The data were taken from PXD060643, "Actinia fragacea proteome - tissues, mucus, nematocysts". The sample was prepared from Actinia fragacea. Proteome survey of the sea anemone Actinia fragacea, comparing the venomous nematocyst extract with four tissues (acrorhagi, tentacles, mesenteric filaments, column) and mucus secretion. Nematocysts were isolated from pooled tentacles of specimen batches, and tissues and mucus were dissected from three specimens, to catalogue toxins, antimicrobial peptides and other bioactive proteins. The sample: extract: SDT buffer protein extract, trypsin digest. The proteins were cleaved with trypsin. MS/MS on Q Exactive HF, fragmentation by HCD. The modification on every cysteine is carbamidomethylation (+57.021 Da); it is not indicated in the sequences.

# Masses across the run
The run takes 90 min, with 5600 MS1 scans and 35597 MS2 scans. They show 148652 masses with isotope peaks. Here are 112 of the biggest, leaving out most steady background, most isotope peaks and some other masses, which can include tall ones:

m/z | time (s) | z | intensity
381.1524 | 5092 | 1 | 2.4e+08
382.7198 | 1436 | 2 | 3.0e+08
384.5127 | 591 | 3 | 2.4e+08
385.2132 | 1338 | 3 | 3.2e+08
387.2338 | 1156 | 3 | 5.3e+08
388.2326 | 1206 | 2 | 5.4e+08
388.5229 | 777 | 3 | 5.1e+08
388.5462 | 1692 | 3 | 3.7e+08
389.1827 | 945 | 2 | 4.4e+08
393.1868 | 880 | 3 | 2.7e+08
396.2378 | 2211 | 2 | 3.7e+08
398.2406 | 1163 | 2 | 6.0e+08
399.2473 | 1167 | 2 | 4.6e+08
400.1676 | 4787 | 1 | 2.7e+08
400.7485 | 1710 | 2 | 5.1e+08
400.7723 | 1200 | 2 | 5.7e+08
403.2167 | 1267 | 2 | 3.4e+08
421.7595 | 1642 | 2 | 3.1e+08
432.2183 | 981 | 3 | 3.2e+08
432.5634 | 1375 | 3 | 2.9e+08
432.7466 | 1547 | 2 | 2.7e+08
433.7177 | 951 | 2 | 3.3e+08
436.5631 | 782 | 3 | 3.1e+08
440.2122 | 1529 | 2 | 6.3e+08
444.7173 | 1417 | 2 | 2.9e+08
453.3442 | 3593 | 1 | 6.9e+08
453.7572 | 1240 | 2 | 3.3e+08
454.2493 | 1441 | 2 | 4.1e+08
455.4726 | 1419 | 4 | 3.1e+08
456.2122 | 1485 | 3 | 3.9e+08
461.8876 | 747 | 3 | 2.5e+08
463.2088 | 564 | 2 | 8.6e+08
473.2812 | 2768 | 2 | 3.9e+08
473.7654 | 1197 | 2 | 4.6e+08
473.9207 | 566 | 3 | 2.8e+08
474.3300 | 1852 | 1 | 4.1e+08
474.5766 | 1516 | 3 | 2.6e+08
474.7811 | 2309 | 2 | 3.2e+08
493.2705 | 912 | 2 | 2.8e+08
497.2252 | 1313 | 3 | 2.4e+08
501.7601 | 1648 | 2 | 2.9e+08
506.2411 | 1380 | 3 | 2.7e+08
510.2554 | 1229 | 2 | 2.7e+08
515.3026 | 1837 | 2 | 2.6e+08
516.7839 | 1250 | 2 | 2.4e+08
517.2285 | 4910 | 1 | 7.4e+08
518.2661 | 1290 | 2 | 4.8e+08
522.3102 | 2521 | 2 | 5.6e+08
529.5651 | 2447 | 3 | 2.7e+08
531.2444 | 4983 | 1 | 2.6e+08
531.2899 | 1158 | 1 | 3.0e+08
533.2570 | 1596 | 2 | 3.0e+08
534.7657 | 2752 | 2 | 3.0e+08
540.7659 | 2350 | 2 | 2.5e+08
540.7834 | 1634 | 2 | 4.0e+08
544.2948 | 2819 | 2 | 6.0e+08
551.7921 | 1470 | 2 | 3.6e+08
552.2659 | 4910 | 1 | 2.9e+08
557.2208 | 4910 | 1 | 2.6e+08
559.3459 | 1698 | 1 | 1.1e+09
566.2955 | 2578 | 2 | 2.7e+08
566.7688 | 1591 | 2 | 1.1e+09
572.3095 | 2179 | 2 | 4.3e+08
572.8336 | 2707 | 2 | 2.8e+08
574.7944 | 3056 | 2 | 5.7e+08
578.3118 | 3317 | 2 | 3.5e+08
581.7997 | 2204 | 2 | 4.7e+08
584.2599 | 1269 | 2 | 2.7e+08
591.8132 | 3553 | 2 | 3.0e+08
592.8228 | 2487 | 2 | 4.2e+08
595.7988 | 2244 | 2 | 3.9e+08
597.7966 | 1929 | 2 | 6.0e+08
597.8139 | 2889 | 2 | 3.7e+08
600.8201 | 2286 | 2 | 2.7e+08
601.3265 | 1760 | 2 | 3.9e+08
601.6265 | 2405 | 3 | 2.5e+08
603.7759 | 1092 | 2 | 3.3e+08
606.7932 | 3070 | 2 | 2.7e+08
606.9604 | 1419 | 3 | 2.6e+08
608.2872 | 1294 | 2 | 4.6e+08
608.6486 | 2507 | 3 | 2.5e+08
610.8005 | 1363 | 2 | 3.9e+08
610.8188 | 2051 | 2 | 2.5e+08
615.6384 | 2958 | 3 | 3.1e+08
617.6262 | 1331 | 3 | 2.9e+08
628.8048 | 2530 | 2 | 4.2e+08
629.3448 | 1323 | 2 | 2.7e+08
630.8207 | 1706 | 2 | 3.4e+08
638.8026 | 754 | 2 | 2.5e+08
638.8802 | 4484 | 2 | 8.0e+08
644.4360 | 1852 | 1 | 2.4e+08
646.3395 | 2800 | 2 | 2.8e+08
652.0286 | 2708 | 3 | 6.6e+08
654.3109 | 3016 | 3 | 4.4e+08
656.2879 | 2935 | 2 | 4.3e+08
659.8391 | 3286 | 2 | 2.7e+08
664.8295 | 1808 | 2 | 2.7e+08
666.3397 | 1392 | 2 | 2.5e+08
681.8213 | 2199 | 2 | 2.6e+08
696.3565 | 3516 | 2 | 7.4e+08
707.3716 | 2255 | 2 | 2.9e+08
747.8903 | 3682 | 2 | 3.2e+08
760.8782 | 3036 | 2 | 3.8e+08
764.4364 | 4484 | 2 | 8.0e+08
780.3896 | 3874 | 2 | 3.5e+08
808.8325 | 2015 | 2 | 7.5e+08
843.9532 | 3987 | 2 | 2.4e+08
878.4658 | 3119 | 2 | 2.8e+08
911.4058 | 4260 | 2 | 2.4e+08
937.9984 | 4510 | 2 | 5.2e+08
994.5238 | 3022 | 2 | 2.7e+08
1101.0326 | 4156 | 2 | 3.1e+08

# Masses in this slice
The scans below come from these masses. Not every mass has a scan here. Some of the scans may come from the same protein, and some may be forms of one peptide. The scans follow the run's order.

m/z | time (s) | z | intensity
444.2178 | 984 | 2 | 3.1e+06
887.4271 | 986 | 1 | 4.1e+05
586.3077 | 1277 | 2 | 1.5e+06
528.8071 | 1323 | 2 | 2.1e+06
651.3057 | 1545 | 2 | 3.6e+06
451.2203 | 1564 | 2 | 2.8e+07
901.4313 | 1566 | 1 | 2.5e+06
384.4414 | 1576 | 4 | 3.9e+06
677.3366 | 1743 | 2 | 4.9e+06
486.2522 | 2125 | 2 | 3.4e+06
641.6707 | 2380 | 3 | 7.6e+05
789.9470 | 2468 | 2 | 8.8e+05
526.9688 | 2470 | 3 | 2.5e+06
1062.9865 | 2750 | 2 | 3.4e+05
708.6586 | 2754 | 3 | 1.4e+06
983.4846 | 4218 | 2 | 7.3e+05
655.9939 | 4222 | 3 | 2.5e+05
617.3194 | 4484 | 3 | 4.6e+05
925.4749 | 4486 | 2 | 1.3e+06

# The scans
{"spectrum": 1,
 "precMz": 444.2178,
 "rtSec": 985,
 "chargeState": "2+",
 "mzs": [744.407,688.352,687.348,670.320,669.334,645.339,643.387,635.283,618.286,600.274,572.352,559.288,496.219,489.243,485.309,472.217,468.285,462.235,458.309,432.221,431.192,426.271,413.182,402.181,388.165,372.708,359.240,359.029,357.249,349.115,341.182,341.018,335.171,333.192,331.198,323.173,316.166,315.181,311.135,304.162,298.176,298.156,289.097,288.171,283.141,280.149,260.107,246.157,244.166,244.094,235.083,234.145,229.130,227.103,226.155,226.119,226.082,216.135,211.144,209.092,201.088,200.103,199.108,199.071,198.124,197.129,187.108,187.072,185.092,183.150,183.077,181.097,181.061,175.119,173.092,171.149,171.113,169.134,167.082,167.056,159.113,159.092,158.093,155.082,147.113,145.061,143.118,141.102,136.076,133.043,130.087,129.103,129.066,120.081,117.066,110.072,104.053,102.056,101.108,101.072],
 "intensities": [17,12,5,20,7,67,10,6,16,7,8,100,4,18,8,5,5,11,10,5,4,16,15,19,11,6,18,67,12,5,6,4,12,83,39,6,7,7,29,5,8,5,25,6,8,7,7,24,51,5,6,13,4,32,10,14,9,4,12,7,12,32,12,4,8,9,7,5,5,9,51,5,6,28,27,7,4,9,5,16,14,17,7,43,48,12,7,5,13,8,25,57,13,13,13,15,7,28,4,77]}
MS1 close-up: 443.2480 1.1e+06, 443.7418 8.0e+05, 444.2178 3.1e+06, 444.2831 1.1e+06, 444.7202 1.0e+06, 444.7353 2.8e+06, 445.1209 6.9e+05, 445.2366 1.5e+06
Peak assignments:
ion	m/z
y(1)	147.113
y(2)	333.192
y(3)	462.235
y(4)	559.288
y(4)^2	280.149
y(5)	687.348
b(2)	201.088
y(1)-H2O	129.103
y(1)-NH3	130.087
y(2)-H2O	315.181
y(2)-NH3	316.166
y(5)-H2O	669.334
y(5)-NH3	670.320
y(5)-H2O^2	335.171
b(2)-H2O	183.077
b(3)-H2O	311.135
a(1)	102.056
a(2)	173.092
int. PEW	413.182
imm(Q)	101.072
imm(K)	101.108
imm(W)	159.092
Candidates:
* EAQPEWK (prob. 0.99)
Probably co-isolated: GSVCQLPK, charge 2, m/z 444.73; its peaks: b(2) 145.061, y(2) 244.166, y(3) 357.249, y(4) 485.309, y(5) 645.339, y(6) 744.407

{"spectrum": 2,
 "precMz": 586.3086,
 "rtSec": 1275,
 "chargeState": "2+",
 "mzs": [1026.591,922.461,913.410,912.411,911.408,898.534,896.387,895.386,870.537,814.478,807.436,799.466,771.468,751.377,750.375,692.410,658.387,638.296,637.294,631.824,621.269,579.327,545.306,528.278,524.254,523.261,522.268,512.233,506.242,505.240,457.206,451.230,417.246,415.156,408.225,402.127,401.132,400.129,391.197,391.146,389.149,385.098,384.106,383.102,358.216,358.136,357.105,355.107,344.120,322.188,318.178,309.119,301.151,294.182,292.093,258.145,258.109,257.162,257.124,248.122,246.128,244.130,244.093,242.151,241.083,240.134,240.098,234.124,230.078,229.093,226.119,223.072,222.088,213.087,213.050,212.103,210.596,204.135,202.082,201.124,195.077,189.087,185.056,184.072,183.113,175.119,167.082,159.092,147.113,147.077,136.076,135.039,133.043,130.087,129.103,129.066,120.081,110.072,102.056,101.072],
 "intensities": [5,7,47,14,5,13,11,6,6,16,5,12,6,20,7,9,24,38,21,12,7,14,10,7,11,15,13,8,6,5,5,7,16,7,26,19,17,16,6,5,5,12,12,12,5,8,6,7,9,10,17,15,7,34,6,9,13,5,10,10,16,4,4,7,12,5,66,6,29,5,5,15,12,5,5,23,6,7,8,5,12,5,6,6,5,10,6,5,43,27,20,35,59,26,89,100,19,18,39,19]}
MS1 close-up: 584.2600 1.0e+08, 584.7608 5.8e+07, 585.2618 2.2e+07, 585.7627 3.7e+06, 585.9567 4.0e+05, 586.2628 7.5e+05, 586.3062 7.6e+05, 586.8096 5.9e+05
Peak assignments:
ion	m/z
y(1)	147.113
y(2)	204.135
y(3)	318.178
y(4)	417.246
y(5)	545.306
y(6)	658.387
y(8)	814.478
b(2)	230.078
b(3)	358.136
b(4)	415.156
y(1)-H2O	129.103
y(1)-NH3	130.087
y(3)-NH3	301.151
y(5)-NH3	528.278
b(2)-NH3	213.050
a(2)	202.082
imm(Q)	101.072
Candidates:
* NDQGVLQVNGK (prob. 0.99)

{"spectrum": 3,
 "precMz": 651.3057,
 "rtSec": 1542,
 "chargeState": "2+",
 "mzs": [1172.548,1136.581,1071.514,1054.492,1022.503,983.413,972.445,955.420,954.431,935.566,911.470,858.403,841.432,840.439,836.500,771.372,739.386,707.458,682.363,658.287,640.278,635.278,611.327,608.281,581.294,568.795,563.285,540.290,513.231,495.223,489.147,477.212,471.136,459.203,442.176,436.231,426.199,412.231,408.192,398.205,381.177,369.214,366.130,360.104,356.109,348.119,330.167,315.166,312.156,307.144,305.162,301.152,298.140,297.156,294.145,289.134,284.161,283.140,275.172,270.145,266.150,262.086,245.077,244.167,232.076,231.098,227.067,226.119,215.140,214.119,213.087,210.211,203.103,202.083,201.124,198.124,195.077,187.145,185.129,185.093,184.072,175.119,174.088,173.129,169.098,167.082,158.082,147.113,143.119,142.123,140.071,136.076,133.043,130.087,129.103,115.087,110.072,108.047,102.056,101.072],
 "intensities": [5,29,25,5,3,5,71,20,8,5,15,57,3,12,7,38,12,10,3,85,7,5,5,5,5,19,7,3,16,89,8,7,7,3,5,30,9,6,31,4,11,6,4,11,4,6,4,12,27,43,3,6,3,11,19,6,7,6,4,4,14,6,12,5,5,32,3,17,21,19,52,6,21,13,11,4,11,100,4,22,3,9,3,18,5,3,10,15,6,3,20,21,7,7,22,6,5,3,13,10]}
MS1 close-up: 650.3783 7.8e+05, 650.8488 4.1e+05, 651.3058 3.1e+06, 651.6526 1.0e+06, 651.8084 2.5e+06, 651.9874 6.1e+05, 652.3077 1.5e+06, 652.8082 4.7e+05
Peak assignments:
ion	m/z
y(1)	147.113
y(2)	307.144
y(3)	408.192
y(4)	495.223
y(5)	658.287
y(6)	771.372
y(7)	858.403
y(8)	972.445
y(9)	1071.514
b(2)	231.098
b(3)	330.167
y(1)-H2O	129.103
y(1)-NH3	130.087
y(2)-H2O	289.134
y(4)-H2O	477.212
y(5)-H2O	640.278
y(8)-H2O	954.431
y(8)-NH3	955.420
y(9)-NH3	1054.492
b(2)-H2O	213.087
b(3)-H2O	312.156
b(4)-H2O	426.199
b(5)-H2O	513.231
a(1)	102.056
a(2)	203.103
int. TV-CO	173.129
int. NS-CO	174.088
int. NS-H2O	184.072
int. TV	201.124
int. NS	202.083
int. VN	214.119
int. TC	262.086
int. VNS-H2O	283.140
int. TVN-H2O	297.156
int. VNS	301.152
int. TVN	315.166
imm(C(cam))	133.043
imm(Y)	136.076
Candidates:
* ETVNSLYSTCK (prob. 0.99)
Probably co-isolated: TIEDEDLPQATGAAQHQK, charge 3, m/z 651.32; its peaks: b(2) 215.140, y(2) 275.172, y(3) 412.231, y(4) 540.290, y(5) 611.327, y(6) 682.363, y(7) 739.386, y(9) 911.470, y(11) 1136.581

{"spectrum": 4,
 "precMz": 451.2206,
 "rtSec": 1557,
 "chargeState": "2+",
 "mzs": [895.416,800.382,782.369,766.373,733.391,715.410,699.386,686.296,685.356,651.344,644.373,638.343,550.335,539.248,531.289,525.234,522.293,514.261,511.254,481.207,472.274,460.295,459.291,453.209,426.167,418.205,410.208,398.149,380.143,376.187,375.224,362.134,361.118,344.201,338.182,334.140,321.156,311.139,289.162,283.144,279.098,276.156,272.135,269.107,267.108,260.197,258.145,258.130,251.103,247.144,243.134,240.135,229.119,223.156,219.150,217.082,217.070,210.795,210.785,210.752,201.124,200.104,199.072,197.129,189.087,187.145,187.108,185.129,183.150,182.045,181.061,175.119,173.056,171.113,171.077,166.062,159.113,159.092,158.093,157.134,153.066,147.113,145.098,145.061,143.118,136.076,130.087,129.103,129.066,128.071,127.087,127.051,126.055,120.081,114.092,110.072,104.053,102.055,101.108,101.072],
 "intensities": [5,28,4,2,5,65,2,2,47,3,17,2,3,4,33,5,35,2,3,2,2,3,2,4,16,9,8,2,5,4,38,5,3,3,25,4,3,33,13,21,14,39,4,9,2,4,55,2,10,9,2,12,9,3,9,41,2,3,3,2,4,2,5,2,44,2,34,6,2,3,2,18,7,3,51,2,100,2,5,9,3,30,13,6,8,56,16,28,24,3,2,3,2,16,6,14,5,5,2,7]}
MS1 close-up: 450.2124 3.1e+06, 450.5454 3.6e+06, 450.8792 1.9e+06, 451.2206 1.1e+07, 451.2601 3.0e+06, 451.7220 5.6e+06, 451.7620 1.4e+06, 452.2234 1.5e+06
Peak assignments:
ion	m/z
y(1)	147.113
y(2)	276.156
y(3)	375.224
y(4)	522.293
y(5)	685.356
y(6)	800.382
b(2)	217.082
b(3)	380.143
y(1)-H2O	129.103
y(1)-NH3	130.087
y(2)-H2O	258.145
y(6)-H2O	782.369
b(2)-H2O	199.072
b(3)-H2O	362.134
a(2)	189.087
int. FVE	376.187
int. YFV	410.208
int. DYF	426.167
int. DYFV	525.234
int. YFVE	539.248
imm(K)	101.108
imm(E)	102.055
imm(F)	120.081
imm(Y)	136.076
Candidates:
* TDYFVEK (prob. 0.99)

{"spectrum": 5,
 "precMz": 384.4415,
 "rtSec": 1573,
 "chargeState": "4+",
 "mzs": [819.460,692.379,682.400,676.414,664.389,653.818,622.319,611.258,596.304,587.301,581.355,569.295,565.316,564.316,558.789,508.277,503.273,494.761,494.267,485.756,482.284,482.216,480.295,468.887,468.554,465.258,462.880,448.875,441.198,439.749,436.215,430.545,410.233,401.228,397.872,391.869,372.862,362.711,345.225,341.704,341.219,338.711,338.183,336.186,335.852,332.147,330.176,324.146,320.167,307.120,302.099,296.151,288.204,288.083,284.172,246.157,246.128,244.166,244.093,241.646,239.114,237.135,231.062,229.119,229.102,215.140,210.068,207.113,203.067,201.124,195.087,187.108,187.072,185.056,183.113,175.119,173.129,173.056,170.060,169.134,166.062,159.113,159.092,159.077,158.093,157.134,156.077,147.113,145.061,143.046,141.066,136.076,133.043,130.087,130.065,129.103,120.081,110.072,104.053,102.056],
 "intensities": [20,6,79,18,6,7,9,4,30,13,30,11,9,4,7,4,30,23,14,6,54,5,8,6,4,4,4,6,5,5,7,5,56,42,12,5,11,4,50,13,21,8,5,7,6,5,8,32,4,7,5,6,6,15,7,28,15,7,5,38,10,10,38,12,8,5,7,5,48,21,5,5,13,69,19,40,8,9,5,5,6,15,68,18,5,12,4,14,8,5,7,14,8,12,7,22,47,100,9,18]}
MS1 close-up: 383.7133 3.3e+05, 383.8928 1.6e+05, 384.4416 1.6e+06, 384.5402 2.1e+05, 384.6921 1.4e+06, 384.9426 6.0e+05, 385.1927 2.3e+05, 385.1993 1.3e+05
Peak assignments:
ion	m/z
y(1)	175.119
y(2)	246.157
y(3)	345.225
y(4)	482.284
y(4)^2	241.646
y(5)	581.355
y(6)	682.400
y(6)^2	341.704
y(7)	819.460
y(7)^2	410.233
y(8)^2	503.273
y(8)^3	335.852
y(10)^2	596.304
y(10)^3	397.872
y(11)^2	653.818
y(11)^3	436.215
b(2)	229.119
y(1)-NH3	158.093
y(4)-NH3	465.258
y(6)-H2O	664.389
y(7)-H2O^2	401.228
y(8)-H2O^2	494.267
y(8)-NH3^2	494.761
y(9)-H2O^2	558.789
y(10)-H2O^2	587.301
a(2)	201.124
int. DG-CO	145.061
int. GE-CO	159.077
int. DG	173.056
int. GE	187.072
int. DD-CO	203.067
int. DD	231.062
int. VH	237.135
int. HT	239.114
int. DDG	288.083
int. WH-CO	296.151
int. DGE	302.099
int. WH	324.146
int. HTV	338.183
imm(E)	102.056
imm(H)	110.072
imm(W)	159.092
y(8)^3 13C	336.186
Candidates:
* LDDGEWHTVHVAR (prob. 0.99)

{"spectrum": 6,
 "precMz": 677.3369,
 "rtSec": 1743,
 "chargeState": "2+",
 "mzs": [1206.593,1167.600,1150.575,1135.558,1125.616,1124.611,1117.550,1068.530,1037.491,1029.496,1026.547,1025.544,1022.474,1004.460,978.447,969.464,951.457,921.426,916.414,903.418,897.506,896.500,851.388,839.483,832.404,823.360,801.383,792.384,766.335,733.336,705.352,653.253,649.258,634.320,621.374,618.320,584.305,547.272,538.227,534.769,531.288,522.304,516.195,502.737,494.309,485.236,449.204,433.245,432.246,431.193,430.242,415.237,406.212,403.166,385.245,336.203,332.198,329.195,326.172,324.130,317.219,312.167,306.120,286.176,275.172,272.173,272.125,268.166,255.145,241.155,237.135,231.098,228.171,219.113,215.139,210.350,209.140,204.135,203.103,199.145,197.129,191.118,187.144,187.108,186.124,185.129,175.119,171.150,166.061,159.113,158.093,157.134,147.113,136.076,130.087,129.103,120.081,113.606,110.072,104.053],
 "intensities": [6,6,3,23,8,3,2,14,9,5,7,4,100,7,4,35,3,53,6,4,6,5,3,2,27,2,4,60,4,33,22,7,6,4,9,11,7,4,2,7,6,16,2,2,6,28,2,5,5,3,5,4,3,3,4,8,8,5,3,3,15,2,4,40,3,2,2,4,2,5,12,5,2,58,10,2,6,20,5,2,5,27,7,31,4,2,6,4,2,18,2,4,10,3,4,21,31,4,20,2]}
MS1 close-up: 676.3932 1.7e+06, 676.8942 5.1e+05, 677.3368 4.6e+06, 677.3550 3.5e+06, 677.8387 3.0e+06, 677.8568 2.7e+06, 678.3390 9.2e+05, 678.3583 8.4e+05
Peak assignments: nothing assigned
Candidates: none found

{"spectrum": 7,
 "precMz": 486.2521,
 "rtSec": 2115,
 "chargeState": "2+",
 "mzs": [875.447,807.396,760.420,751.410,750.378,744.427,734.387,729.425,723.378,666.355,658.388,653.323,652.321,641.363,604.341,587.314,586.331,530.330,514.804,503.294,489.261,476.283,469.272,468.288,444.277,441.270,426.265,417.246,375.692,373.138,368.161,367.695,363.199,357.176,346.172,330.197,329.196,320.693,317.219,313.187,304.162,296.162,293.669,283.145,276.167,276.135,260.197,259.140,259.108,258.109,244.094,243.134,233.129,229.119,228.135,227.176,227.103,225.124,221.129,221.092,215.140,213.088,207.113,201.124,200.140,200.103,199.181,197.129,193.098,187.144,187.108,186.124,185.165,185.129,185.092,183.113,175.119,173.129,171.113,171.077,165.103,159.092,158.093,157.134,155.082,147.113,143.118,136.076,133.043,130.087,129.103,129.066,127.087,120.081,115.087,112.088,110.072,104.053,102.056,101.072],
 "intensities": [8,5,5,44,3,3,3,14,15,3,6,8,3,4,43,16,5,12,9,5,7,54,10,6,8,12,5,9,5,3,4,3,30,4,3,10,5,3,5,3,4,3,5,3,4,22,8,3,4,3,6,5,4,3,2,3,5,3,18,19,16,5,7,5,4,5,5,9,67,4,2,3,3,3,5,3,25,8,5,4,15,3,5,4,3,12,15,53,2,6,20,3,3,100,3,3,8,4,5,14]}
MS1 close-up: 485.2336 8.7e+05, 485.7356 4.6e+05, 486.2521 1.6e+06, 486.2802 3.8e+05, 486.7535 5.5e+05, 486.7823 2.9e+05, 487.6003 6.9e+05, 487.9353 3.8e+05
Peak assignments:
ion	m/z
y(1)	175.119
y(2)	276.167
y(3)	363.199
y(4)	476.283
y(5)	604.341
y(6)	751.410
b(2)	221.092
b(3)	368.161
y(1)-NH3	158.093
y(2)-NH3	259.140
y(3)-NH3	346.172
y(5)-H2O	586.331
y(5)-NH3	587.314
y(5)-H2O^2	293.669
y(6)-NH3	734.387
y(6)-NH3^2	367.695
a(2)	193.098
int. IS-CO	173.129
int. IS-H2O	183.113
int. IS	201.124
int. FQ	276.135
imm(Q)	101.072
imm(R-NH3)	112.088
imm(F)	120.081
imm(Y)	136.076
Candidates:
* GYFQISTR (prob. 0.99)

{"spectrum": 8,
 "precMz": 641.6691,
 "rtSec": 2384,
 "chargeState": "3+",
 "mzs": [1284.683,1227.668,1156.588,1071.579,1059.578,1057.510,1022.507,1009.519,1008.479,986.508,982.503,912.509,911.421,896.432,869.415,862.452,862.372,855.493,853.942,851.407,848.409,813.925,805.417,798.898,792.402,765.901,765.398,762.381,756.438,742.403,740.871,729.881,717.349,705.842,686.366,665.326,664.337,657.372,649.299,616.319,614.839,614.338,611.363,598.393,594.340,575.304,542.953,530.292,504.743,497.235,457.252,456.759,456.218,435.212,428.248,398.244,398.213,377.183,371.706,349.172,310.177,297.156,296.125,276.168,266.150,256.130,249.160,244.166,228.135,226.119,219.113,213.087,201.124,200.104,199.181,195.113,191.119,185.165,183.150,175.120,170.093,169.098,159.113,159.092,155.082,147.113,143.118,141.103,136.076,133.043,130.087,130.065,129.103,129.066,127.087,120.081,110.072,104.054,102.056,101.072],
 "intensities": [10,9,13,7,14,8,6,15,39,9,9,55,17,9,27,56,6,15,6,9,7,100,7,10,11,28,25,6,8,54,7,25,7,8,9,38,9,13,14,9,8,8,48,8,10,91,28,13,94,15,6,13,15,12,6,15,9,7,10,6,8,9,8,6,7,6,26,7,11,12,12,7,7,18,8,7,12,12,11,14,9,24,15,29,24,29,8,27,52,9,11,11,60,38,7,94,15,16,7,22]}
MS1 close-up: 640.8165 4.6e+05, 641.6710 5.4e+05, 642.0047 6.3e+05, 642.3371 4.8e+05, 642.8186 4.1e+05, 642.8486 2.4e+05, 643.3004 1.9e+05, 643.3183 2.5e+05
Peak assignments:
ion	m/z
y(1)	147.113
y(2)	244.166
y(4)	398.244
y(6)	611.363
y(7)	742.403
y(7)^2	371.706
y(8)	855.493
y(8)^2	428.248
y(9)	912.509
y(9)^2	456.759
y(10)	1059.578
y(10)^2	530.292
y(12)	1227.668
y(12)^2	614.338
y(13)	1284.683
y(14)^2	686.366
y(15)^2	729.881
y(16)^2	765.398
y(17)^2	813.925
y(18)^2	862.452
y(18)^3	575.304
b(2)	129.066
b(3)	200.104
b(4)	297.156
y(1)-H2O	129.103
y(1)-NH3	130.087
y(6)-NH3	594.340
y(17)-NH3^2	805.417
y(18)-NH3^2	853.942
a(2)	101.072
int. GP-CO	127.087
int. AP-CO	141.103
int. GP	155.082
int. AP	169.098
int. AF-CO	191.119
int. PP	195.113
int. AF	219.113
int. GPA	226.119
int. PAS	256.130
int. APP	266.150
int. PPASSG	497.235
imm(M)	104.054
imm(F)	120.081
y(12)^2 13C	614.839
y(16)^2 13C	765.901
Candidates:
* GAAPPASSGPAFGLMGRPGPK (prob. 0.99)

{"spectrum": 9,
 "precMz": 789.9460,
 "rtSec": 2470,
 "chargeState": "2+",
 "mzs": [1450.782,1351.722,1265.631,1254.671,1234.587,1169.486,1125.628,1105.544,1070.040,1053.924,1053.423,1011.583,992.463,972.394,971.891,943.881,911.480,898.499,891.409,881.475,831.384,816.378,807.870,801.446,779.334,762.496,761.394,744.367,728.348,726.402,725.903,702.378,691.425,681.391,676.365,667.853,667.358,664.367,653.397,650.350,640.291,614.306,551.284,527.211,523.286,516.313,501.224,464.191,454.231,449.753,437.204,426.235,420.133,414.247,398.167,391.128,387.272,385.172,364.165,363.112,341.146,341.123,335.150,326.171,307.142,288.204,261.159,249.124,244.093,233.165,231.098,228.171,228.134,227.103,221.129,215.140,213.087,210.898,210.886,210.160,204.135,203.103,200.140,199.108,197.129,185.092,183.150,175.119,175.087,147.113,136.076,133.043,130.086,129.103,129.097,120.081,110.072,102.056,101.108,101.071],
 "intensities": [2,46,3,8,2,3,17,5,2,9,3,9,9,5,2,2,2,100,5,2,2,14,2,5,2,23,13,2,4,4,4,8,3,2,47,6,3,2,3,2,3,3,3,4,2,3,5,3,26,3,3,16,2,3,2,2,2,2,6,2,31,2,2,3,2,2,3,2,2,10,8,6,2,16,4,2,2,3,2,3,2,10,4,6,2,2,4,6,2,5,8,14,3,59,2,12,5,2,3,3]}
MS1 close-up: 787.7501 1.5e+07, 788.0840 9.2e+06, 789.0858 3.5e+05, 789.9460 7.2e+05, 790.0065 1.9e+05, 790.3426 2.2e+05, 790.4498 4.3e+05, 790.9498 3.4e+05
Peak assignments:
ion	m/z
y(1)	175.119
y(2)	288.204
y(3)	387.272
y(4)	516.313
y(6)	702.378
y(7)	801.446
y(8)	898.499
y(8)^2	449.753
y(9)	1011.583
y(10)	1125.628
y(11)	1254.671
y(12)	1351.722
y(12)^2	676.365
y(13)	1450.782
y(13)^2	725.903
b(2)	228.171
b(6)	681.391
y(8)-NH3	881.475
y(12)-H2O^2	667.358
y(12)-NH3^2	667.853
b(2)-H2O	210.160
b(5)-NH3	551.284
b(6)-NH3	664.367
b(10)-H2O^2	523.286
a(1)	101.108
a(6)	653.397
int. VPE	326.171
int. PEN	341.146
int. PENL	454.231
int. PENLPV	650.350
imm(E)	102.056
y(13)^2 13C	726.402
Candidates:
* KVPENLPVGEEVLR (prob. 0.99)

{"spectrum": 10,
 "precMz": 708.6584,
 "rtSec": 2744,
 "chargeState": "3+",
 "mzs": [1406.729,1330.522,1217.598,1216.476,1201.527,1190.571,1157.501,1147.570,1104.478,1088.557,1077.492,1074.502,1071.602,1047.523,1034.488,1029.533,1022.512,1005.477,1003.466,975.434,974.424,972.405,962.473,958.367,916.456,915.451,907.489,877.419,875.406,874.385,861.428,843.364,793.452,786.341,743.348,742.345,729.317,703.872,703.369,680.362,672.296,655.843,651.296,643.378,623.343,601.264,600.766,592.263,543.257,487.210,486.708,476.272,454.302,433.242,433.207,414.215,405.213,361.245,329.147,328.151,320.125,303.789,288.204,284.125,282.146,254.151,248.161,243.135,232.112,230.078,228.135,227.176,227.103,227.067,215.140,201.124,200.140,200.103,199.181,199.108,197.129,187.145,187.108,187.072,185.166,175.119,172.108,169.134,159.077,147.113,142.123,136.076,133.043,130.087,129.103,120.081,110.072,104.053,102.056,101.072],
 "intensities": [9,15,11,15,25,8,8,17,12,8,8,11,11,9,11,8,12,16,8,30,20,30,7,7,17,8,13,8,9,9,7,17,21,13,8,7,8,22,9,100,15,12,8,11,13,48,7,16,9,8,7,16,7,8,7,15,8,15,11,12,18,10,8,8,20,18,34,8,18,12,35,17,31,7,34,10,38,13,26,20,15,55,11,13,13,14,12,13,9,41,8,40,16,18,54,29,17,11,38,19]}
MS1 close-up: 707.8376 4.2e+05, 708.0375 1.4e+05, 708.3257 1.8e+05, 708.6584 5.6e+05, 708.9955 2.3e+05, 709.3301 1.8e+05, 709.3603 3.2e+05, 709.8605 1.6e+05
Peak assignments:
ion	m/z
y(1)	147.113
y(2)	248.161
y(3)	361.245
y(4)	476.272
y(5)	623.343
y(6)	680.362
y(7)	793.452
y(8)	907.489
y(9)	1022.512
b(3)	414.215
b(4)	543.257
b(5)	672.296
b(6)	729.317
b(7)	786.341
b(8)	843.364
b(9)	972.405
b(9)^2	486.708
b(11)	1216.476
b(12)	1330.522
y(1)-H2O	129.103
y(1)-NH3	130.087
int. GFD	320.125
int. LGFD	433.207
imm(E)	102.056
imm(H)	110.072
imm(F)	120.081
imm(Y)	136.076
b(9)^2 13C	487.210
Candidates:
* LYHEEGGGEEDNLGFDITK picked at isotope +1 (prob. 0.99)

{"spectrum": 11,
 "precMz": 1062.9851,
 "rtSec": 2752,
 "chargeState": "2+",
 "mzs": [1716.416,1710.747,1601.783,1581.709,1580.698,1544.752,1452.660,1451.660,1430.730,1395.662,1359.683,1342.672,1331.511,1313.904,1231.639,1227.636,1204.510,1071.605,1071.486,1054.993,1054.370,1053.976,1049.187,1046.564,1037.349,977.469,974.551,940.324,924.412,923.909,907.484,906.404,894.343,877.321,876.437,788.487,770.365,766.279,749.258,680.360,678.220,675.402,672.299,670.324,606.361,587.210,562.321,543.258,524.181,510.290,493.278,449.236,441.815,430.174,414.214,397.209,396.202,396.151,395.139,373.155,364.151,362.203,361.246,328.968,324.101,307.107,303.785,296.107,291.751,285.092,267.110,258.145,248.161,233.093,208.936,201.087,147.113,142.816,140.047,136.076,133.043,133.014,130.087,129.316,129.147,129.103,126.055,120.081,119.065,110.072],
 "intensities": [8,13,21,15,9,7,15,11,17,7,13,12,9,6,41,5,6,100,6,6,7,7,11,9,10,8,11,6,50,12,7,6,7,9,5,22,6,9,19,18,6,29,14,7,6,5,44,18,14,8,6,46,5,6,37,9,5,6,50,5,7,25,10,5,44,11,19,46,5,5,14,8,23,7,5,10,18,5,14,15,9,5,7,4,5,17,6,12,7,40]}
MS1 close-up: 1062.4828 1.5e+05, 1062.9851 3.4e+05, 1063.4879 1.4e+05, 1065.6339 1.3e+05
Peak assignments:
ion	m/z
y(1)	147.113
y(2)	248.161
y(3)	361.246
y(6)	680.360
y(8)	907.484
y(14)	1451.660
y(15)	1580.698
y(17)^2	923.909
b(3)	414.214
b(4)	543.258
b(5)	672.299
y(1)-H2O	129.103
y(1)-NH3	130.087
b(3)-H2O	396.202
imm(H)	110.072
imm(F)	120.081
imm(Y)	136.076
y(17)^2 13C	924.412
y(14) 13C	1452.660
y(15) 13C	1581.709
Candidates:
* LYHEEGGGEEDNLGFDITK picked at isotope +2 (prob. 0.90)
* LYHEEGGGEEDN[+0.9840]LGFDITK picked at isotope +1 (prob. 0.10)

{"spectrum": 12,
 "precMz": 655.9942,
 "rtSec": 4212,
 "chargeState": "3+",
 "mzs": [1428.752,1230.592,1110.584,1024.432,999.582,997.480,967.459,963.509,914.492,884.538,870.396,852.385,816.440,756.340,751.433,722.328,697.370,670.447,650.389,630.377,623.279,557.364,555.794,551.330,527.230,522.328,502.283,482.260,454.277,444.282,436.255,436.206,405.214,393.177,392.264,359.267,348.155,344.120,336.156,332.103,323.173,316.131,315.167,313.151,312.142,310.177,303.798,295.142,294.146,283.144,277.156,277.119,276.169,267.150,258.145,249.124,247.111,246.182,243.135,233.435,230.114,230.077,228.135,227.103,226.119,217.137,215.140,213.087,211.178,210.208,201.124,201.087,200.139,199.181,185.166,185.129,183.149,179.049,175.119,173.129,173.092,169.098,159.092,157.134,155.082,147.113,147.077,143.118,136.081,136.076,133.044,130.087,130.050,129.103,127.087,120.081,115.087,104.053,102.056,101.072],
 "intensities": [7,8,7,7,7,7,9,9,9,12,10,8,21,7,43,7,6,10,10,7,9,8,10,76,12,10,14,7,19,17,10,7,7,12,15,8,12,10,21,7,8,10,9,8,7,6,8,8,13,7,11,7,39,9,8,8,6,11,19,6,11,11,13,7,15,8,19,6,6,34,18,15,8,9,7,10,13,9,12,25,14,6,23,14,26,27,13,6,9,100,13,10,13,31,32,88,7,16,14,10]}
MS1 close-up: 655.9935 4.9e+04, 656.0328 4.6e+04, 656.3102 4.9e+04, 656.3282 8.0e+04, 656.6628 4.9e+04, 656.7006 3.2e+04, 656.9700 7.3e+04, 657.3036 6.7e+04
Peak assignments:
ion	m/z
y(1)	147.113
y(2)	246.182
y(3)	359.267
y(4)	522.328
y(5)	650.389
y(6)	751.433
y(7)	914.492
y(10)	1230.592
b(2)	155.082
b(3)	226.119
b(4)	313.151
b(6)	623.279
y(1)-H2O	129.103
y(1)-NH3	130.087
b(4)-H2O	295.142
a(2)	127.087
int. YTQ	393.177
int. QYL	405.214
imm(Q)	101.072
imm(F)	120.081
imm(Y)	136.076
Candidates:
* GPASFYLDNSYTQYLVK (prob. 0.99)

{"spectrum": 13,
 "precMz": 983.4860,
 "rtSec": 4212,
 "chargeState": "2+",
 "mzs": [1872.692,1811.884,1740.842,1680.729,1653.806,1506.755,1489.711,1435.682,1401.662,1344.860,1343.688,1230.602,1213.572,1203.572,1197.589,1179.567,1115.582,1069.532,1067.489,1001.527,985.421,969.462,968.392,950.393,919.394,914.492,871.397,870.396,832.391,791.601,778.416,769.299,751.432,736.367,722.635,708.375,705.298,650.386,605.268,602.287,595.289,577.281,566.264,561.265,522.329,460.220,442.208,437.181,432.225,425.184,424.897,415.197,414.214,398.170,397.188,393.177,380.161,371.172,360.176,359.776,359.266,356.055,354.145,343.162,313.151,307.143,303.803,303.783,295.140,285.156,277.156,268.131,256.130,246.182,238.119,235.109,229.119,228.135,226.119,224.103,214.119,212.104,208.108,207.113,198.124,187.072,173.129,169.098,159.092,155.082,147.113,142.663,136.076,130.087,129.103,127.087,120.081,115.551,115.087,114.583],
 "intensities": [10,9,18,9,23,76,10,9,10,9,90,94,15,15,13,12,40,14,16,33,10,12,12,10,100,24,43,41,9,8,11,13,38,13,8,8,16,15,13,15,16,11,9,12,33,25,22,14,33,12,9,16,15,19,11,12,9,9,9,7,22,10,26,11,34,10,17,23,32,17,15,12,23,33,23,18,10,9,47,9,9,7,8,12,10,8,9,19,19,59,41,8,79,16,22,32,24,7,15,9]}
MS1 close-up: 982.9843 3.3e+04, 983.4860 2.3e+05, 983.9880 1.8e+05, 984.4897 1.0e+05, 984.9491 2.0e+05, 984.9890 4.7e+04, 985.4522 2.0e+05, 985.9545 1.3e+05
The same neutral mass as scan 12, in a different charge state and at about the same time. The peaks in common include scan 12's y(1), y(2), y(3), y(4), y(5), y(6), y(7) and y(10).
Peak assignments:
ion	m/z
y(1)	147.113
y(2)	246.182
y(3)	359.266
y(4)	522.329
y(5)	650.386
y(6)	751.432
y(7)	914.492
y(8)	1001.527
y(9)	1115.582
y(10)	1230.602
y(11)	1343.688
y(12)	1506.755
y(13)	1653.806
y(14)	1740.842
y(15)	1811.884
b(2)	155.082
b(3)	226.119
b(4)	313.151
b(5)	460.220
b(7)	736.367
y(1)-H2O	129.103
y(1)-NH3	130.087
y(10)-NH3	1213.572
y(12)-NH3	1489.711
b(3)-H2O	208.108
b(4)-H2O	295.140
b(5)-H2O	442.208
b(6)-H2O	605.268
a(2)	127.087
a(3)	198.124
a(4)	285.156
a(5)	432.225
a(7)	708.375
int. PA	169.098
int. SF-CO	207.113
int. LD	229.119
int. SF	235.109
int. PAS-H2O	238.119
int. PAS	256.130
int. YL	277.156
int. LDN	343.162
int. SFY-H2O	380.161
int. YTQ	393.177
int. SFY	398.170
int. PASFY	566.264
imm(F)	120.081
imm(Y)	136.076
Candidates:
* GPASFYLDNSYTQYLVK (prob. 0.99)

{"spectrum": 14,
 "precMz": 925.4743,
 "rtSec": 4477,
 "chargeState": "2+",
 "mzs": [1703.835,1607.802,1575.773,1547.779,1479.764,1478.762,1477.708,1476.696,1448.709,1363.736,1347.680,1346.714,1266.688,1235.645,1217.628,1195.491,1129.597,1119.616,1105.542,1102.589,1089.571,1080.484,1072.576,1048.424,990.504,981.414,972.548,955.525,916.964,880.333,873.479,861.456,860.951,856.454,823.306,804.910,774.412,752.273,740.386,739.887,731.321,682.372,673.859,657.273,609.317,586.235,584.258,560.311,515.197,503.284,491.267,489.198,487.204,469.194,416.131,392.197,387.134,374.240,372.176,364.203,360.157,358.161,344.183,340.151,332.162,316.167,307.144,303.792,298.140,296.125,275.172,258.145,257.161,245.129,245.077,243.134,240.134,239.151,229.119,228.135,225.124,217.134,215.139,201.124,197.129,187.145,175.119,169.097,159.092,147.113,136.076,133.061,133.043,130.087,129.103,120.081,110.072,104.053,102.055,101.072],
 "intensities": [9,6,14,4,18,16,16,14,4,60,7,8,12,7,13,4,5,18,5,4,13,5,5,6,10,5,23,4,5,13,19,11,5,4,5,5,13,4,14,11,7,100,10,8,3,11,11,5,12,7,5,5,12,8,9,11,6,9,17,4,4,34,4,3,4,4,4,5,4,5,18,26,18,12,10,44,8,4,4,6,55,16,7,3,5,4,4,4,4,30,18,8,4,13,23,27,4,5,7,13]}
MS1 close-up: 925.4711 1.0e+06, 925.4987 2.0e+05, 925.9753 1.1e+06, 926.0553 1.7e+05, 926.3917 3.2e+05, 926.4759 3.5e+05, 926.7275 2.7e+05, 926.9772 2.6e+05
Peak assignments:
ion	m/z
y(1)	147.113
y(2)	275.172
y(3)	374.240
y(4)	503.284
y(6)	774.412
y(7)	873.479
y(8)	972.548
y(9)	1119.616
y(9)^2	560.311
y(10)	1266.688
y(11)	1363.736
y(11)^2	682.372
y(12)	1478.762
y(12)^2	739.887
y(13)	1607.802
y(14)^2	860.951
b(2)	243.134
b(3)	372.176
b(4)	487.204
b(5)	584.258
b(6)	731.321
b(12)	1476.696
b(13)	1575.773
b(14)	1703.835
y(1)-H2O	129.103
y(1)-NH3	130.087
y(2)-H2O	257.161
y(2)-NH3	258.145
y(7)-NH3	856.454
y(8)-NH3	955.525
y(9)-NH3	1102.589
y(11)-NH3	1346.714
y(11)-NH3^2	673.859
b(2)-H2O	225.124
b(4)-H2O	469.194
a(1)	102.055
a(2)	215.139
a(3)	344.183
a(12)	1448.709
a(13)	1547.779
parent-NH3^2	916.964
int. EV-CO	201.124
int. PF-CO	217.134
int. VQ	228.135
int. EV	229.119
int. ED	245.077
int. PF	245.129
int. LED-H2O	340.151
int. LED	358.161
int. DPF	360.157
int. PFF	392.197
int. EDPF	489.198
int. PFFV	491.267
imm(Q)	101.072
imm(F)	120.081
y(12)^2 13C	740.386
b(12) 13C	1477.708
y(12) 13C	1479.764
Candidates:
* [+42.0106]-SLEDPFFVVRDEVQK (prob. 0.99)

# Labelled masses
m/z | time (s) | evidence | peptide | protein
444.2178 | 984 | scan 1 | EAQPEWK | Protocadherin-like protein (A0A6P8IZC5)
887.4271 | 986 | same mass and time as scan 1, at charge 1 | EAQPEWK | Protocadherin-like protein (A0A6P8IZC5)
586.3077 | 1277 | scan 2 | NDQGVLQVNGK | Protocadherin-like protein (A0A6P8IZC5)
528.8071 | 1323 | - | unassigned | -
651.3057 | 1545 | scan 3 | ETVNSLYSTCK | Protocadherin-like protein (A0A6P8IZC5)
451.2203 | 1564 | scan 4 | TDYFVEK | Calreticulin (A0A6P8J0L6)
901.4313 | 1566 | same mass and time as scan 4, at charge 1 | TDYFVEK | Calreticulin (A0A6P8J0L6)
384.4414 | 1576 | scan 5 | LDDGEWHTVHVAR | Protocadherin-like protein (A0A6P8IZC5)
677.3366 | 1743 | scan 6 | unassigned | -
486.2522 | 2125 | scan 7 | GYFQISTR | Protocadherin-like protein (A0A6P8IZC5)
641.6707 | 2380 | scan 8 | GAAPPASSGPAFGLMGRPGPK | Protocadherin-like protein (A0A6P8IZC5)
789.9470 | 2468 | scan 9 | KVPENLPVGEEVLR | Protocadherin-like protein (A0A6P8IZC5)
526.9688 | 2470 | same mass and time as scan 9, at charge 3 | KVPENLPVGEEVLR | Protocadherin-like protein (A0A6P8IZC5)
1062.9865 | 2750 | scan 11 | LYHEEGGGEEDNLGFDITK picked at isotope +2 | Protocadherin-like protein (A0A6P8IZC5)
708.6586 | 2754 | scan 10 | LYHEEGGGEEDNLGFDITK picked at isotope +1 | Protocadherin-like protein (A0A6P8IZC5)
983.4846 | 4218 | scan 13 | GPASFYLDNSYTQYLVK | Protocadherin-like protein (A0A6P8IZC5)
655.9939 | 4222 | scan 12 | GPASFYLDNSYTQYLVK | Protocadherin-like protein (A0A6P8IZC5)
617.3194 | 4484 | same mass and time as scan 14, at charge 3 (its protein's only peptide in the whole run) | [+42.0106]-SLEDPFFVVRDEVQK | Syntaxin-6-like (A0A6P8I6M6) (rests on one peptide)
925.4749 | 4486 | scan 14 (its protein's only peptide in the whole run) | [+42.0106]-SLEDPFFVVRDEVQK | Syntaxin-6-like (A0A6P8I6M6) (rests on one peptide)

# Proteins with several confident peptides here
- Scans 1, 2, 3, 5, 7, 8, 9, 10, 11, 12 and 13: 9 peptides of Protocadherin-like protein (LOC116305383, A0A6P8IZC5, Actinia tenebrosa). These scans cover residues 2525-2535, 2705-2715, 2797-2804, 3085-3098, 3257-3263, 3687-3699, 3839-3855, 4214-4232 and 4268-4288 of its 4373 residues.